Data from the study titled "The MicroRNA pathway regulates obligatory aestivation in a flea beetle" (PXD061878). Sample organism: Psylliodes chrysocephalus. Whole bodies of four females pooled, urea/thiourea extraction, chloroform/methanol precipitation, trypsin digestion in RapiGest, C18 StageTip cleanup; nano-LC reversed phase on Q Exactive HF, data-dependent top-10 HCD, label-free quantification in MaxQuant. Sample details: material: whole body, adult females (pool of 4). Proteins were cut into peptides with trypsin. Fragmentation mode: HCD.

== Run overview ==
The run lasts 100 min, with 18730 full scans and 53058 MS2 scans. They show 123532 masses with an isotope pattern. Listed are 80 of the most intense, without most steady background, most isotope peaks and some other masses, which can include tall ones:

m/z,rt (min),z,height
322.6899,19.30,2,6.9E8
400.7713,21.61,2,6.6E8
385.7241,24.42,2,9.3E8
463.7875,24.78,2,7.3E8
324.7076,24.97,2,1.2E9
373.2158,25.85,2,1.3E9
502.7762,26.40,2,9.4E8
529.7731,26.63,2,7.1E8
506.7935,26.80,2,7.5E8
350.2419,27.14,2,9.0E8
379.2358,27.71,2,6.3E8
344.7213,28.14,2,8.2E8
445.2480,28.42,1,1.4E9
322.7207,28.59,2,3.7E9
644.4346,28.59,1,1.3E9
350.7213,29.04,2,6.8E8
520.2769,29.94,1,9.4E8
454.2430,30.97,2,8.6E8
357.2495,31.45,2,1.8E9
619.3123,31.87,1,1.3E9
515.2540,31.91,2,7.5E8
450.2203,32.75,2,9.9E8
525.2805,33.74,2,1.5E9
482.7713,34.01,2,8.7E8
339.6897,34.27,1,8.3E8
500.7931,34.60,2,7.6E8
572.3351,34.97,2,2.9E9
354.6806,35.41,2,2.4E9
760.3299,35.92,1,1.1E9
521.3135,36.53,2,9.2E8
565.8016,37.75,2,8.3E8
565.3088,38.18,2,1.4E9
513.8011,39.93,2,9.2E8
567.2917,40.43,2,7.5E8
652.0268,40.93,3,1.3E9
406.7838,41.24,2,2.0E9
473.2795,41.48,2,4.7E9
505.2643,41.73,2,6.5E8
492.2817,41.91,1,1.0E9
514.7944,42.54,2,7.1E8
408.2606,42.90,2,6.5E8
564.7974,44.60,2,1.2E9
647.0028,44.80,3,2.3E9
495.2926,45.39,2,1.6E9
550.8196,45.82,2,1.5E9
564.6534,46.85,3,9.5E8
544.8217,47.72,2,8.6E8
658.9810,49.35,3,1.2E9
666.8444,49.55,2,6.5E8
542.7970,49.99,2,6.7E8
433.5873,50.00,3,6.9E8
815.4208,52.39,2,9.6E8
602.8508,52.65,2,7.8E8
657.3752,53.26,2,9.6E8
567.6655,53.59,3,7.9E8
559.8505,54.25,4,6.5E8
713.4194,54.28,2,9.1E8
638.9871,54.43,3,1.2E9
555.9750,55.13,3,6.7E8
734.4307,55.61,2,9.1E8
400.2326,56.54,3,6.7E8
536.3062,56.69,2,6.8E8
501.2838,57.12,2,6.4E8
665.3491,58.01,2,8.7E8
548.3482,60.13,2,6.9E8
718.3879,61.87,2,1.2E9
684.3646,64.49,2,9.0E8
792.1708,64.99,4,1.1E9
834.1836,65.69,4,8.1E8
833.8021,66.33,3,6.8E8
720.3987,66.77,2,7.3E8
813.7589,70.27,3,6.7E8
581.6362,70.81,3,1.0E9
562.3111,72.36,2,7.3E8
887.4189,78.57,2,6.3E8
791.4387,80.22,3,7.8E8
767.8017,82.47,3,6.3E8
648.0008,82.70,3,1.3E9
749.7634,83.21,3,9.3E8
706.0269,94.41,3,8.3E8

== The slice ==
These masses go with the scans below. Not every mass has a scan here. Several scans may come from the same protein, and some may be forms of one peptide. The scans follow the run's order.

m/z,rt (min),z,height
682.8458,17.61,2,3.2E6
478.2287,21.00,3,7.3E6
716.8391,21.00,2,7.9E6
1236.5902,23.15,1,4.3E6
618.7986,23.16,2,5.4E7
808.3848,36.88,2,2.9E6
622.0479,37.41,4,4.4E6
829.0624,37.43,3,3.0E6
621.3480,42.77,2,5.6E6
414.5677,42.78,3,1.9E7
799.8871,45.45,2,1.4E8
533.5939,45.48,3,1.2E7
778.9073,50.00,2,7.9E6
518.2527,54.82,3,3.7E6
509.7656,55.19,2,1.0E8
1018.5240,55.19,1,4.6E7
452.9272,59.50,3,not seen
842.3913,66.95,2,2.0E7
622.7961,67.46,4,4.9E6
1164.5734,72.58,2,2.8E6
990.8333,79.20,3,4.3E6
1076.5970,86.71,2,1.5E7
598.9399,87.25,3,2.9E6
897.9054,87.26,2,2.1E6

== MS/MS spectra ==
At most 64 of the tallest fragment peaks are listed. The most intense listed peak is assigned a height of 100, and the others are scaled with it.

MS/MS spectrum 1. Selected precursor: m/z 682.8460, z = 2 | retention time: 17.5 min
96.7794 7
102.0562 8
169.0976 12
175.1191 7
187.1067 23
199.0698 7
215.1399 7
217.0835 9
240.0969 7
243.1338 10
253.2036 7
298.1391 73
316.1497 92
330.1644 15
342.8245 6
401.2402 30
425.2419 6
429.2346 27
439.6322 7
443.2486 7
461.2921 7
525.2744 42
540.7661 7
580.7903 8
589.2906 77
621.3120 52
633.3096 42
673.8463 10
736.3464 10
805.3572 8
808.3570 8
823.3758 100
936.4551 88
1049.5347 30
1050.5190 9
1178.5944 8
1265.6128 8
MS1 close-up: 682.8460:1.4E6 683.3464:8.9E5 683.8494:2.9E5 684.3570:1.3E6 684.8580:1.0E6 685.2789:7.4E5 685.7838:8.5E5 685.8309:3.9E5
Matched peaks:
823.38 → y7
316.15 → b3
936.46 → y8
298.14 → b3-H2O
621.31 → y5
633.31 → y11 2+
525.27 → y9 2+
401.24 → a4
1049.53 → y9
429.23 → b4
187.11 → b2
330.16 → int SEI
169.10 → b2-H2O
736.35 → y6
243.13 → int EI
673.85 → p-H2O 2+
217.08 → int SE
1265.61 → y11
102.06 → imm. E
805.36 → y7-H2O
580.79 → y10-H2O 2+
1178.59 → y10
443.25 → int SEIL
199.07 → int SE-H2O
215.14 → int EI-CO
Match: VSEILSDC(cam)GTRK
Reliability: secure
Also possible: none close
From: Uncharacterized protein (PSYICH_LOCUS10557, A0A9P0D1B3)

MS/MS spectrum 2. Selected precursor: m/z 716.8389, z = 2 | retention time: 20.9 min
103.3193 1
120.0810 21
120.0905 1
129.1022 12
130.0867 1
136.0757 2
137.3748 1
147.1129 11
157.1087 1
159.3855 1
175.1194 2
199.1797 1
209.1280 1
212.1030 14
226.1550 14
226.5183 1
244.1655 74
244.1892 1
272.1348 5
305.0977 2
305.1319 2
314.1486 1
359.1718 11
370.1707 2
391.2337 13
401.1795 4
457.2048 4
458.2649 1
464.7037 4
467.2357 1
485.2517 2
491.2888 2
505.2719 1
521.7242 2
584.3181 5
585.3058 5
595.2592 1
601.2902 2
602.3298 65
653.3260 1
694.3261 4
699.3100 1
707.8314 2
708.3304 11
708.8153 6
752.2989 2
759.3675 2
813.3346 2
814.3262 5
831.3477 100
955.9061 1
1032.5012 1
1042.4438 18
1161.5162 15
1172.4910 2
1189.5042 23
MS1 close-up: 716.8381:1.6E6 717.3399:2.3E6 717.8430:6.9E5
Matched peaks:
831.35 → b7
244.17 → y2
602.33 → y5
1189.50 → b10
120.08 → imm. F
1042.44 → b9
1161.52 → a10
212.10 → int PN
226.16 → y2-H2O
391.23 → y3
129.10 → y1-H2O
708.33 → p-NH3 2+
359.17 → int PNF
147.11 → y1
585.31 → y5-NH3
272.13 → b2
814.33 → b7-NH3
464.70 → b8 2+
401.18 → b3
601.29 → b5
707.83 → p-H2O 2+
521.72 → b9 2+
1172.49 → b10-NH3
813.33 → b7-H2O
130.09 → y1-NH3
505.27 → y4
595.26 → b10 2+
1032.50 → y9
Match: RDETVDDPNFPK
Reliability: secure
Also possible: none close
From: Uncharacterized protein (PSYICH_LOCUS10557, A0A9P0D1B3)

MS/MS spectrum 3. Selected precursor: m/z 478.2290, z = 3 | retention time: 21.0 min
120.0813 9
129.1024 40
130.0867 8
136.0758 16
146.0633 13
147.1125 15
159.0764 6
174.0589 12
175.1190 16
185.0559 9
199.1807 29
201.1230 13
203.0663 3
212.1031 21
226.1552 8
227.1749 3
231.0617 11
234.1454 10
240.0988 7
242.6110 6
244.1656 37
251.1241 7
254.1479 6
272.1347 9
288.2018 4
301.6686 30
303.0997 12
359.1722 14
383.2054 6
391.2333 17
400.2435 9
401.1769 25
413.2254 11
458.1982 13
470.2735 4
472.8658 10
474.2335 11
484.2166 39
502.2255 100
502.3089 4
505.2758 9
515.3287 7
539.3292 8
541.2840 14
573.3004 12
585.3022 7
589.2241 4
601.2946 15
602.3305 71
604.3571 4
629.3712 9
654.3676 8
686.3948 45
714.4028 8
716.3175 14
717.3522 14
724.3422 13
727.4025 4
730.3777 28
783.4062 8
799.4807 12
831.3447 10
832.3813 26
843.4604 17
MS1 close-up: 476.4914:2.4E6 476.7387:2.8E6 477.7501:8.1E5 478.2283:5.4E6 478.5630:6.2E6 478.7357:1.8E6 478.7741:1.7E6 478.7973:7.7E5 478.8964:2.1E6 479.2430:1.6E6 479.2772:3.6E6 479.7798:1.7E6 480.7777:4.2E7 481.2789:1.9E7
Same neutral mass as scan 2, in a different charge state and at about the same time. Recurring here: that scan's b3, b5, b7, y1, y2, y3, y4 and y5.
Matched peaks:
502.23 → b4
602.33 → y5
129.10 → y1-H2O
484.22 → b4-H2O
244.17 → y2
301.67 → y5 2+
832.38 → y7
401.18 → b3
212.10 → int PN
391.23 → y3
147.11 → y1
601.29 → b5
359.17 → int PNF
716.32 → b6
717.35 → y6
201.12 → int TV
573.30 → a5
474.23 → a4
231.06 → int DD
831.34 → b7
505.28 → y4
120.08 → imm. F
272.13 → b2
226.16 → y2-H2O
130.09 → y1-NH3
585.30 → y5-NH3
242.61 → b4-H2O 2+
203.07 → int DD-CO
Match: RDETVDDPNFPK
Reliability: secure
Also possible: none close
From: Uncharacterized protein (PSYICH_LOCUS10557, A0A9P0D1B3)

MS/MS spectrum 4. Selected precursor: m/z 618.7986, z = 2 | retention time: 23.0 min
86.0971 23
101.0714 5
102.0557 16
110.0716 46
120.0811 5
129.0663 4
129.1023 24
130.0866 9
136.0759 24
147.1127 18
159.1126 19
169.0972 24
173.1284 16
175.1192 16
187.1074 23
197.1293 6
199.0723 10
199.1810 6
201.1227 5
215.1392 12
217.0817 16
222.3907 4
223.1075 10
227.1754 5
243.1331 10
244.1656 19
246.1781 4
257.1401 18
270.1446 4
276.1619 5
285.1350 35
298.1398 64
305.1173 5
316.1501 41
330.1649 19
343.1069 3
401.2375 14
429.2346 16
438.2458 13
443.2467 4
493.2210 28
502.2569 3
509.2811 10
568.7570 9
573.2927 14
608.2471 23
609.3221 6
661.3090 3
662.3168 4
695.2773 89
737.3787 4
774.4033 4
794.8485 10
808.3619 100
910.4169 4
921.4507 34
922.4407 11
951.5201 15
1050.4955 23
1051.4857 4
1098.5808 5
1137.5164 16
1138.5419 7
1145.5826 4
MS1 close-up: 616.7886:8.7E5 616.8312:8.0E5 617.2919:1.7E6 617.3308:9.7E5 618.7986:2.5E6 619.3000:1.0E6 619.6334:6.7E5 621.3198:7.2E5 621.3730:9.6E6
Against scan 1, this peptide measures about 128.09 Da lighter. The peaks in common include scan 1's b2, b3 and b4. Shifted by that mass: that scan's y5 to 493.22 (y4 here), y6 to 608.25 (y5 here), y7 to 695.28 (y6 here), y8 to 808.36 (y7 here), y9 to 921.45 (y8 here).
Matched peaks:
808.36 → y7
695.28 → y6
298.14 → b3-H2O
316.15 → b3
921.45 → y8
493.22 → y4
169.10 → b2-H2O
86.10 → imm. L/I
608.25 → y5
187.11 → b2
1050.50 → y9
159.11 → a2
330.16 → int SEI
173.13 → int LS-CO
217.08 → int SE
429.23 → b4
1137.52 → y10
102.06 → imm. E
175.12 → y1
401.24 → a4
215.14 → int EI-CO
243.13 → int EI
199.07 → int SE-H2O
199.18 → int IL-CO
201.12 → int LS
227.18 → int IL
276.16 → y2
443.25 → int SEIL
Match: VSEILSDC(cam)GTR
Reliability: secure
Also possible: none close
From: Uncharacterized protein (PSYICH_LOCUS10557, A0A9P0D1B3)

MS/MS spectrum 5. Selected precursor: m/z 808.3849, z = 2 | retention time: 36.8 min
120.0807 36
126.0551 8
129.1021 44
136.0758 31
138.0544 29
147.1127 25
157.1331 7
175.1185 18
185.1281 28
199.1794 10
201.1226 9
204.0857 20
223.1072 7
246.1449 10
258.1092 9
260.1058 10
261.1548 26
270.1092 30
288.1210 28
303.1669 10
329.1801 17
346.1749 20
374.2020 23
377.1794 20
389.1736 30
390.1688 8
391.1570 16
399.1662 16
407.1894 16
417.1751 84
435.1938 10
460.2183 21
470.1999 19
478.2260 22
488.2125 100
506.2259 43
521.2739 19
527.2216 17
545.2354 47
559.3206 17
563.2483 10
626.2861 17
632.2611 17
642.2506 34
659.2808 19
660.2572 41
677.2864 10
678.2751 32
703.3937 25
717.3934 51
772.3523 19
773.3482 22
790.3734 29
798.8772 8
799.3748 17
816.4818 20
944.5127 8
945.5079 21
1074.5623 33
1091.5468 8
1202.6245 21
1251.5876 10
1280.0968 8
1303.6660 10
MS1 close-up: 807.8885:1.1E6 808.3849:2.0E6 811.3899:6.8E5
Matched peaks:
717.39 → y7
129.10 → y1-H2O
136.08 → imm. Y
261.15 → y2
147.11 → y1
945.51 → y9 M+1
346.17 → b3-H2O
626.29 → y11 2+
559.32 → y5
799.37 → p-NH3 2+
1251.59 → y11
944.51 → y9
1091.55 → y10
798.88 → p-H2O 2+
223.11 → a2
Match: YSLC(cam)M(ox)NIGTGIQNK with an M+1 precursor
Reliability: secure
Also possible: none close
From: Uncharacterized protein (PSYICH_LOCUS10557, A0A9P0D1B3)

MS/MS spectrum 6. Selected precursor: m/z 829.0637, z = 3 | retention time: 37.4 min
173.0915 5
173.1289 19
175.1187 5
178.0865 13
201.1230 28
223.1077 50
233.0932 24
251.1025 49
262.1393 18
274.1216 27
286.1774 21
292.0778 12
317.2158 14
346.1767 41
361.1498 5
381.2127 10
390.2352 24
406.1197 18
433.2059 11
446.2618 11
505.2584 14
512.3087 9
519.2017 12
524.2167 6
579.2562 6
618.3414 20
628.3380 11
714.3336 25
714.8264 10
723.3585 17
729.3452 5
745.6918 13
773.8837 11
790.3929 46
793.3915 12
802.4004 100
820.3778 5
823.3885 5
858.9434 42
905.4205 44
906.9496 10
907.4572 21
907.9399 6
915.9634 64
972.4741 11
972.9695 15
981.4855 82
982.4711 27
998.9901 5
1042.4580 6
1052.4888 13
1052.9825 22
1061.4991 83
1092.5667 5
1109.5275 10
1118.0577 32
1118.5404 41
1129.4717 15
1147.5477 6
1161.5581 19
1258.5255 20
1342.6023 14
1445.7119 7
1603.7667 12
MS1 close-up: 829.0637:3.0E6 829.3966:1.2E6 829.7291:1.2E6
Matched peaks:
802.40 → y15 2+
1061.50 → y19 2+
981.49 → y18 2+
915.96 → y17 2+
223.11 → a2
251.10 → b2
790.39 → y7
905.42 → y8
858.94 → y16 2+
346.18 → b3-H2O
1118.06 → y20 2+
201.12 → int SL
274.12 → int LC(cam)
390.24 → y3
233.09 → b2-H2O
1052.98 → y19-NH3 2+
907.46 → y17-NH3 2+
618.34 → y5
1161.56 → y21 2+
173.13 → int SL-CO
406.12 → int C(cam)MN
262.14 → y2
723.36 → y13 2+
972.97 → y18-NH3 2+
505.26 → y4
745.69 → y20 3+
1052.49 → y19-H2O 2+
519.20 → int LC(cam)MN
292.08 → int C(cam)M
1603.77 → y15
793.39 → y15-H2O 2+
773.88 → y14 2+
972.47 → y18-H2O 2+
906.95 → y17-H2O 2+
1109.53 → y20-NH3 2+
1445.71 → y13
524.22 → b4
1147.55 → y10
823.39 → p-NH3 3+
Match: YSLC(cam)MNIGTGIQNKN(deam)GDIDKDK
Reliability: secure
Also possible: none close
From: Uncharacterized protein (PSYICH_LOCUS10557, A0A9P0D1B3)

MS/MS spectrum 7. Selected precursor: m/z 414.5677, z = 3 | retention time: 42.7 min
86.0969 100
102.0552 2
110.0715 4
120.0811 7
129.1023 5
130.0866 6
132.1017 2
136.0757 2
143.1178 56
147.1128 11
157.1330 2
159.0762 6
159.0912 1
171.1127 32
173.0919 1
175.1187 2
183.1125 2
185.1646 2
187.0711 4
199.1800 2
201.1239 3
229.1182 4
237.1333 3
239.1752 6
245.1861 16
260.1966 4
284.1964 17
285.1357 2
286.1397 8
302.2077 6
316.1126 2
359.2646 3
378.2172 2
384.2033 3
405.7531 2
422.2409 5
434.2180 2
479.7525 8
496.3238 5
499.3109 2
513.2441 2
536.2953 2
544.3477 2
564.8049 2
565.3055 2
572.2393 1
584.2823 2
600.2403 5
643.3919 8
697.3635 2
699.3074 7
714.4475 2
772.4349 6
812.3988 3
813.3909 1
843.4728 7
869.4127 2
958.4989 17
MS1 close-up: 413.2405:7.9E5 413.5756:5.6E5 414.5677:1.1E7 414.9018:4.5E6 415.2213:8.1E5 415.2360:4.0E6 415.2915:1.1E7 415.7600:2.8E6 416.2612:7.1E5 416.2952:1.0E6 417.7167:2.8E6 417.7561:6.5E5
Matched peaks:
86.10 → imm. L/I
143.12 → a2
171.11 → b2
284.20 → b3
958.50 → y8
147.11 → y1
286.14 → int GID
643.39 → y5
479.75 → y8 2+
120.08 → imm. F
843.47 → y7
159.08 → int DA-CO
772.43 → y6
130.09 → y1-NH3
129.10 → y1-H2O
422.24 → y7 2+
496.32 → y4
229.12 → int ID
260.20 → y2
187.07 → int DA
110.07 → imm. H
384.20 → int FHV
359.26 → y3
201.12 → int ID-CO
237.13 → int HV
565.31 → y10 2+ M+1
564.80 → y10 2+
513.24 → int EFHV
316.11 → int DAE
285.14 → int FH
536.30 → y9 2+
102.06 → imm. E
Match: LGIDAEFHVIK
Reliability: secure
Also possible: none close
From: palmitoyl-protein hydrolase (PSYICH_LOCUS3256, A0A9P0CLJ5)

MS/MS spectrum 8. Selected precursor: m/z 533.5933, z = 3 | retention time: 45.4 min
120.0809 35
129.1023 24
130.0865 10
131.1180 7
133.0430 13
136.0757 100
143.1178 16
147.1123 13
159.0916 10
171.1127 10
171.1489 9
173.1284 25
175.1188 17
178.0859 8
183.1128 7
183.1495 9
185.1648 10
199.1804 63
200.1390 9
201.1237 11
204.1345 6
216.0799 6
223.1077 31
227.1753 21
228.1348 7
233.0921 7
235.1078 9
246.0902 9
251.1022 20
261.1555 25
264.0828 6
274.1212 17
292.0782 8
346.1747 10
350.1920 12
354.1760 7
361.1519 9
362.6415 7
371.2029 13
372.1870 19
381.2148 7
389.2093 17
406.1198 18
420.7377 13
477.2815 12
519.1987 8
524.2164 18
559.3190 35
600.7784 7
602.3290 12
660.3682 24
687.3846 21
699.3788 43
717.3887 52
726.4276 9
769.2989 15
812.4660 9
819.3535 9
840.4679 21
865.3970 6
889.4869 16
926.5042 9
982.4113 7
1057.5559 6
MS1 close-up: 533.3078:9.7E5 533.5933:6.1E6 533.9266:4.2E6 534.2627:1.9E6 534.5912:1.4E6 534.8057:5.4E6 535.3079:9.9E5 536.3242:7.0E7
Matched peaks:
136.08 → imm. Y
717.39 → y7
699.38 → y7-H2O
559.32 → y5
223.11 → a2
261.16 → y2
173.13 → int SL-CO
129.10 → y1-H2O
660.37 → y6
251.10 → b2
372.19 → y3-NH3
406.12 → int C(cam)MN
524.22 → b4
274.12 → int LC(cam)
389.21 → y3
143.12 → int IG-CO
769.30 → b6
133.04 → imm. C(cam)
147.11 → y1
371.20 → y3-H2O
350.19 → y7-H2O 2+
201.12 → int SL
171.11 → int IG
346.17 → b3-H2O
130.09 → y1-NH3
812.47 → y8-H2O
361.15 → int SLC(cam)
246.09 → int MN
926.50 → y9-H2O
200.14 → int NI-CO
292.08 → int C(cam)M
233.09 → b2-H2O
183.11 → int SL-H2O
228.13 → int NI
264.08 → int C(cam)M-CO
Match: YSLC(cam)MNIGTGIQNK
Reliability: secure
Also possible: none close
From: Uncharacterized protein (PSYICH_LOCUS10557, A0A9P0D1B3)

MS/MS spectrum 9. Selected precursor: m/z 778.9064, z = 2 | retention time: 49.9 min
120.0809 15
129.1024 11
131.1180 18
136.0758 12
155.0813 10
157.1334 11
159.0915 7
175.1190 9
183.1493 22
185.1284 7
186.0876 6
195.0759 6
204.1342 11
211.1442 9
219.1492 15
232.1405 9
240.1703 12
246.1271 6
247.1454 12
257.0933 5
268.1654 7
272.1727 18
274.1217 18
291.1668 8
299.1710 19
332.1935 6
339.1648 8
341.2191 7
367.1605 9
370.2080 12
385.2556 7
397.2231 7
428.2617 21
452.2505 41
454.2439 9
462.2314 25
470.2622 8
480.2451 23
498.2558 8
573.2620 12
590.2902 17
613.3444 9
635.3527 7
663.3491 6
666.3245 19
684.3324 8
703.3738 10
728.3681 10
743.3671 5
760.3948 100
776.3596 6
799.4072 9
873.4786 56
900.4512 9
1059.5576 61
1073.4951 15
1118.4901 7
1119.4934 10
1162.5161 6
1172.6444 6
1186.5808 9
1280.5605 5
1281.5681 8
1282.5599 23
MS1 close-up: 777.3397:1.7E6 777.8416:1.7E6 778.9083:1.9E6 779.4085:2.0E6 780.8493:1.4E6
Matched peaks:
760.39 → y8
1059.56 → y10
873.48 → y9
462.23 → y5
480.25 → b5-H2O
183.15 → int PI-CO
299.17 → int GIQ
666.32 → b6-H2O
590.29 → y6
573.26 → y6-NH3
129.10 → y1-H2O
204.13 → y2
703.37 → y7
155.08 → int GP
211.14 → int PI
454.24 → int GPIW
367.16 → b4-H2O
498.26 → b5
684.33 → b6
291.17 → y3
470.26 → a5
397.22 → int PIW
159.09 → imm. W
635.35 → y12 2+
268.17 → int GPI
1172.64 → y11
186.09 → int QG
743.37 → y8-NH3
Match: ETGPIWIGIQGNSGK
Reliability: secure
Also possible: none close
From: Thaumatin-like protein (PSYICH_LOCUS2638, A0A9P0CM51)

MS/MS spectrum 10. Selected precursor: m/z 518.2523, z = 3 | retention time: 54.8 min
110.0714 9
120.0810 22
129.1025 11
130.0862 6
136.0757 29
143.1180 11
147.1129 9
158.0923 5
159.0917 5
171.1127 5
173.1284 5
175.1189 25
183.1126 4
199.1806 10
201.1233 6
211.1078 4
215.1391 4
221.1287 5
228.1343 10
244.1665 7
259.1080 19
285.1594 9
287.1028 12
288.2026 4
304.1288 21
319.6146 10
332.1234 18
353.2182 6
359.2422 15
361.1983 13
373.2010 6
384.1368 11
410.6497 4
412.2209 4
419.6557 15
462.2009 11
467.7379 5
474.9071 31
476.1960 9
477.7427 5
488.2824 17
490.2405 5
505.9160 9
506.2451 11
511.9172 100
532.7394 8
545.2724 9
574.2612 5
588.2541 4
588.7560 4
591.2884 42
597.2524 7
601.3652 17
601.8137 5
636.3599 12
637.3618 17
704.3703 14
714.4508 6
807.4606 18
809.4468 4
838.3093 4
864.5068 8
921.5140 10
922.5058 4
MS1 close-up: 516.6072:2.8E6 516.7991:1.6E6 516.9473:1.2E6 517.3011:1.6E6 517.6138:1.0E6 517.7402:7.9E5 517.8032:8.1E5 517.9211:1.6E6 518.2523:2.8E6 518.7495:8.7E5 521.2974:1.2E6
Matched peaks: -
Match: unidentified

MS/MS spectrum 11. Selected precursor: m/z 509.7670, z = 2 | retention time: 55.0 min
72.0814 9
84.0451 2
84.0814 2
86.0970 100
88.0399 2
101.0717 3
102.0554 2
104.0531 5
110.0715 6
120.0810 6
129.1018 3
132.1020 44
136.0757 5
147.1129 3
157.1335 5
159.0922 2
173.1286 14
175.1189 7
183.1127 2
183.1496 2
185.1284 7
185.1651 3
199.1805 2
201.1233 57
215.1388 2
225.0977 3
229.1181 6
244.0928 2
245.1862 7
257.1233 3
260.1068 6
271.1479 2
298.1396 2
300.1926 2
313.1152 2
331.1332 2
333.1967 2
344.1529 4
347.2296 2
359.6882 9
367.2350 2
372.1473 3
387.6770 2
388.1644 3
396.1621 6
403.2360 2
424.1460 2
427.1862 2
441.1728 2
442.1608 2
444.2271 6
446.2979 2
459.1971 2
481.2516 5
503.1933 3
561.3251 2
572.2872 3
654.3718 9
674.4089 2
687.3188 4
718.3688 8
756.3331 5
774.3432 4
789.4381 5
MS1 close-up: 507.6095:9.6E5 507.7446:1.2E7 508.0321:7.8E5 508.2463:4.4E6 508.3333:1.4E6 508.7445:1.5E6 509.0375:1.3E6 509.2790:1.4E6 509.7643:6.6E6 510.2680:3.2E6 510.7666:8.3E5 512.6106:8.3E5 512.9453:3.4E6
Matched peaks:
86.10 → imm. L/I
201.12 → int SL
132.10 → y1
173.13 → int SL-CO
185.13 → b2
245.19 → y2
444.23 → b4
260.11 → int MQ
157.13 → a2
104.05 → imm. M
756.33 → b7-H2O
687.32 → b6
774.34 → b7
257.12 → int QQ
388.16 → int MQQ
572.29 → b5
101.07 → imm. Q
503.19 → int MQQD
88.04 → imm. D
183.11 → int SL-H2O
244.09 → int QD
84.05 → imm. Q-NH3
Match: LAMQQDSLL
Reliability: secure
Also possible: none close
From: Uncharacterized protein (PSYICH_LOCUS10557, A0A9P0D1B3)

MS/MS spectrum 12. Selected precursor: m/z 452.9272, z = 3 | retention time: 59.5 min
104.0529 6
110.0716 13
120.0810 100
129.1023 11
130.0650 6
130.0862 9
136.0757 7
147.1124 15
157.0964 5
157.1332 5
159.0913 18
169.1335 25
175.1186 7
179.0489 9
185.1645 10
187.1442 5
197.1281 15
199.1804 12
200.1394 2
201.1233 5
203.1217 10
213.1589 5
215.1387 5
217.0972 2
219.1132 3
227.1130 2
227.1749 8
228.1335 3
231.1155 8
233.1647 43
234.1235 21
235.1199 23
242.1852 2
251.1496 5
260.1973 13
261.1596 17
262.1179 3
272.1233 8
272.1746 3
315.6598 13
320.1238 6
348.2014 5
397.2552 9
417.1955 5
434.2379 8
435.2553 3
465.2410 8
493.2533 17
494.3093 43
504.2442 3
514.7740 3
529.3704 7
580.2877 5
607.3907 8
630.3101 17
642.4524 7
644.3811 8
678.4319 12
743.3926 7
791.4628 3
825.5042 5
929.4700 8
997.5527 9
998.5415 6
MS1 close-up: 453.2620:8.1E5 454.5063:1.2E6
Matched peaks:
120.08 → imm. F
233.16 → a2
494.31 → y4
235.12 → int PH
261.16 → b2
147.11 → y1
260.20 → y2
110.07 → imm. H
678.43 → y6
129.10 → y1-H2O
185.16 → int LV-CO
130.09 → y1-NH3
397.26 → y3
997.55 → y9
272.12 → int VGD
607.39 → y5
320.12 → int GDF
348.20 → int LPH
251.15 → int HI
157.10 → int VG
213.16 → int LV
825.50 → y7
219.11 → int FA
242.19 → y2-H2O
Match: FLVGDFALPHIK
Reliability: secure
Also possible: none close
From: palmitoyl-protein hydrolase (PSYICH_LOCUS3256, A0A9P0CLJ5)

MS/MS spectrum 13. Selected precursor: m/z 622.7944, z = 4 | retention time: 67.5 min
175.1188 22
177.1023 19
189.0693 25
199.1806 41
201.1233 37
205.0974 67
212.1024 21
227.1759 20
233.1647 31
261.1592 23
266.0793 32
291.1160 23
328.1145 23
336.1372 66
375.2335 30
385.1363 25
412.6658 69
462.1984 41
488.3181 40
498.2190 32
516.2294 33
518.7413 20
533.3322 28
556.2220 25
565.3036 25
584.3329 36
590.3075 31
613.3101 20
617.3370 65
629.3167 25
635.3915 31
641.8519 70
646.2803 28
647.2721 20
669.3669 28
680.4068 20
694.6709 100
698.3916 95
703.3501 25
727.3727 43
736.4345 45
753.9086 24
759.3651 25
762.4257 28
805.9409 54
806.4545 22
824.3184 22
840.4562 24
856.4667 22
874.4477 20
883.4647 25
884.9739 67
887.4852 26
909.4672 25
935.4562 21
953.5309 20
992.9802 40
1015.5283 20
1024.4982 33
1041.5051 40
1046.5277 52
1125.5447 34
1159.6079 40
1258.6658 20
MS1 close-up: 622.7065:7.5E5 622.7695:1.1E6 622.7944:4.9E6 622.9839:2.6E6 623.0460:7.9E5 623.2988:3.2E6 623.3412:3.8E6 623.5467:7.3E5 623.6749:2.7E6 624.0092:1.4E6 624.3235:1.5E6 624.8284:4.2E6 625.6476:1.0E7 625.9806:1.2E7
Matched peaks:
694.67 → y18 3+
205.10 → b2
336.14 → b3
1046.53 → y9
1159.61 → y10
1041.51 → y18 2+
992.98 → y17 2+
201.12 → y2-NH3
669.37 → y6
556.22 → int PDDLD
883.46 → y8
565.30 → y5-NH3
328.11 → int PDD
935.46 → y16 2+
1258.67 → y11
177.10 → a2
Match: FGMAPDDLDMHVIYDVSHNIAK
Reliability: probable
Also possible: none close
From: RNA-splicing ligase RtcB homolog (PSYICH_LOCUS1867, A0A9P0CDR0)
Looks chimeric with: VGTSQIDTLLLHMVGQR (3+, m/z 623.34): y1 175.12, y5 590.31, y6 727.37, y7 840.46, y8 953.53

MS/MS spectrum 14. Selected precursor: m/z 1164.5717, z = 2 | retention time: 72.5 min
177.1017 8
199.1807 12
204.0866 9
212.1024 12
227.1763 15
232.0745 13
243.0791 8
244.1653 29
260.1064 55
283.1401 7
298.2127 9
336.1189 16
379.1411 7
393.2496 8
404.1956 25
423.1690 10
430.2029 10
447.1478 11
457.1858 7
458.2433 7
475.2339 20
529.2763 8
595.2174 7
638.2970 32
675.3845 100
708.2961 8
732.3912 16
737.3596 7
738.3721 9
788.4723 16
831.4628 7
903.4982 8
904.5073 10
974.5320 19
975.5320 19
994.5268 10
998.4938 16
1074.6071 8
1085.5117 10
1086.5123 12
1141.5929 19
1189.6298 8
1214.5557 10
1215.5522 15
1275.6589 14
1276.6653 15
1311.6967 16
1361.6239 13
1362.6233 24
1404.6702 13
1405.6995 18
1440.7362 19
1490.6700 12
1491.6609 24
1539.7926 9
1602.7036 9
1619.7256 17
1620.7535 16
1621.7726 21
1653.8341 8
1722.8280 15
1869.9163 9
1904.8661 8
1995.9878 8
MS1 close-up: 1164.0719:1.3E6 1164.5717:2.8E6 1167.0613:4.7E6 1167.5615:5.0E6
Matched peaks:
1141.59 → y9
1440.74 → y12
1311.70 → y11
998.49 → y17 2+
732.39 → y6
994.53 → y8
430.20 → b4
1539.79 → y13
177.10 → a2
1995.99 → y17
1653.83 → y14
831.46 → y7
Match: GFQPNMNVEGIFYVNQTLEK
Reliability: secure
Also possible: none close
From: RNA-splicing ligase RtcB homolog (PSYICH_LOCUS1867, A0A9P0CDR0)

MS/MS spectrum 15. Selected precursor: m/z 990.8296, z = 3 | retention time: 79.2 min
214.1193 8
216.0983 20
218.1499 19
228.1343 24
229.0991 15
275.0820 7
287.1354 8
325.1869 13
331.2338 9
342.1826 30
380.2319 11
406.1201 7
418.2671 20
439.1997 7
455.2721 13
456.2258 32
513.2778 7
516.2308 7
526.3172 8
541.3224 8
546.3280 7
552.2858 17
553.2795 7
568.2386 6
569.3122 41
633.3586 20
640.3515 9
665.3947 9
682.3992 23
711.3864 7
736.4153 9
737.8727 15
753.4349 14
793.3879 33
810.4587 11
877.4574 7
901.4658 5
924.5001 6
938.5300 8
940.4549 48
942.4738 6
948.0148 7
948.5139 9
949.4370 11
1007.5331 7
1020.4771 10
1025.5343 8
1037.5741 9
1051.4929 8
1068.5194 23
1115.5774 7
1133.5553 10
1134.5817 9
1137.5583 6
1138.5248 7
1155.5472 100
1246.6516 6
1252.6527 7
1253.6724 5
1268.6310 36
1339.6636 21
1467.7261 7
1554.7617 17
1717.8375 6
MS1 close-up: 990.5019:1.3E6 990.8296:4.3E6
Matched peaks: -
Match: unassigned

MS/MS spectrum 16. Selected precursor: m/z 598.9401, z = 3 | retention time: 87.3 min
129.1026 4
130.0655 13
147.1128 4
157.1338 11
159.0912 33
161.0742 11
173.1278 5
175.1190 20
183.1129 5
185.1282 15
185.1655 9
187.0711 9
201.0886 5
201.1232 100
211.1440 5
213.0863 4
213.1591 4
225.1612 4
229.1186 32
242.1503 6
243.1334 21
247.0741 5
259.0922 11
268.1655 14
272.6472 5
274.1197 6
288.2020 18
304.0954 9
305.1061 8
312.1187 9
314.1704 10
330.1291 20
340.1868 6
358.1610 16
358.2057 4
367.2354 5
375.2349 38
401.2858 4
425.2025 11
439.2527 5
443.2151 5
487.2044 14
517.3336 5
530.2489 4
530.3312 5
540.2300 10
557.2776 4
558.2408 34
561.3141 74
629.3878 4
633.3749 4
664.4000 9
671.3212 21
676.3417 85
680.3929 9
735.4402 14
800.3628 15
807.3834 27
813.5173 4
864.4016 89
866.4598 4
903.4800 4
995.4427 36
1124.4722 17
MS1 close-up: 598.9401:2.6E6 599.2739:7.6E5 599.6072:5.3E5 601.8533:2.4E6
Matched peaks:
201.12 → a2
864.40 → y7
676.34 → y5
561.31 → y4
375.23 → y3
995.44 → y8
558.24 → b5
159.09 → imm. W
229.12 → b2
807.38 → y6
671.32 → b6
243.13 → int LE
330.13 → int EEA
175.12 → y1
288.20 → y2
358.16 → b3
800.36 → b7
185.13 → int AL
487.20 → b4
259.09 → int EE
157.13 → int AL-CO
314.17 → int EAL
540.23 → b5-H2O
312.12 → int EEA-H2O
304.10 → int GMD
274.12 → int WS
443.22 → int LEEA
247.07 → int MD
201.09 → int EA
272.65 → y4-NH3 2+
530.25 → a5
358.21 → y3-NH3
Match: DLEEALEMGMDWSLR
Reliability: secure
Also possible: none close
From: RNA-splicing ligase RtcB homolog (PSYICH_LOCUS1867, A0A9P0CDR0)

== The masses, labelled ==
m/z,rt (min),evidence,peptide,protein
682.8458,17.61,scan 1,VSEILSDC(cam)GTRK,Uncharacterized protein (A0A9P0D1B3)
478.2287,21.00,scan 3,RDETVDDPNFPK,Uncharacterized protein (A0A9P0D1B3)
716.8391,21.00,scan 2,RDETVDDPNFPK,Uncharacterized protein (A0A9P0D1B3)
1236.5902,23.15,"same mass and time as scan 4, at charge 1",VSEILSDC(cam)GTR,Uncharacterized protein (A0A9P0D1B3)
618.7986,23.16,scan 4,VSEILSDC(cam)GTR,Uncharacterized protein (A0A9P0D1B3)
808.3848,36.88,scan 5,YSLC(cam)M(ox)NIGTGIQNK with an M+1 precursor,Uncharacterized protein (A0A9P0D1B3)
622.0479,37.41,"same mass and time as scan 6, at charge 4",YSLC(cam)MNIGTGIQNKN(deam)GDIDKDK,Uncharacterized protein (A0A9P0D1B3)
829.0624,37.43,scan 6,YSLC(cam)MNIGTGIQNKN(deam)GDIDKDK,Uncharacterized protein (A0A9P0D1B3)
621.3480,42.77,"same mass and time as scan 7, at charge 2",LGIDAEFHVIK,palmitoyl-protein hydrolase (A0A9P0CLJ5)
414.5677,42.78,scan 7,LGIDAEFHVIK,palmitoyl-protein hydrolase (A0A9P0CLJ5)
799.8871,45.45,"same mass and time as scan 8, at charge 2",YSLC(cam)MNIGTGIQNK,Uncharacterized protein (A0A9P0D1B3)
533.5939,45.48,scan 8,YSLC(cam)MNIGTGIQNK,Uncharacterized protein (A0A9P0D1B3)
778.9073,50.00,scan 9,ETGPIWIGIQGNSGK,Thaumatin-like protein (A0A9P0CM51)
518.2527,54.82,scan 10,unlabelled,-
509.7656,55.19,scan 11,LAMQQDSLL,Uncharacterized protein (A0A9P0D1B3)
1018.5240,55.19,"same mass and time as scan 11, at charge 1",LAMQQDSLL,Uncharacterized protein (A0A9P0D1B3)
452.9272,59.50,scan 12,FLVGDFALPHIK,palmitoyl-protein hydrolase (A0A9P0CLJ5)
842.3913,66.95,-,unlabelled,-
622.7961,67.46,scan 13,FGMAPDDLDMHVIYDVSHNIAK,RNA-splicing ligase RtcB homolog (A0A9P0CDR0)
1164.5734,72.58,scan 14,GFQPNMNVEGIFYVNQTLEK,RNA-splicing ligase RtcB homolog (A0A9P0CDR0)
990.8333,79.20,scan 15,unlabelled,-
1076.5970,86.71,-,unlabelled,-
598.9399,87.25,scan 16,DLEEALEMGMDWSLR,RNA-splicing ligase RtcB homolog (A0A9P0CDR0)
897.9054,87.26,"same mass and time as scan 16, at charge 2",DLEEALEMGMDWSLR,RNA-splicing ligase RtcB homolog (A0A9P0CDR0)

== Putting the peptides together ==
- Scans 1, 2, 3, 4, 5, 6, 8 and 11: 6 peptides of Uncharacterized protein (PSYICH_LOCUS10557, A0A9P0D1B3). These scans cover residues 49-82, 97-108 and 130-138 of its 138 residues.
- Scans 7 and 12: 2 peptides of palmitoyl-protein hydrolase (PSYICH_LOCUS3256, A0A9P0CLJ5). These scans cover residues 38-49 and 189-199 of its 230 residues.
- Scans 13, 14 and 16: 3 peptides of RNA-splicing ligase RtcB homolog (PSYICH_LOCUS1867, A0A9P0CDR0). These scans cover residues 26-45, 168-182 and 337-358 of its 506 residues.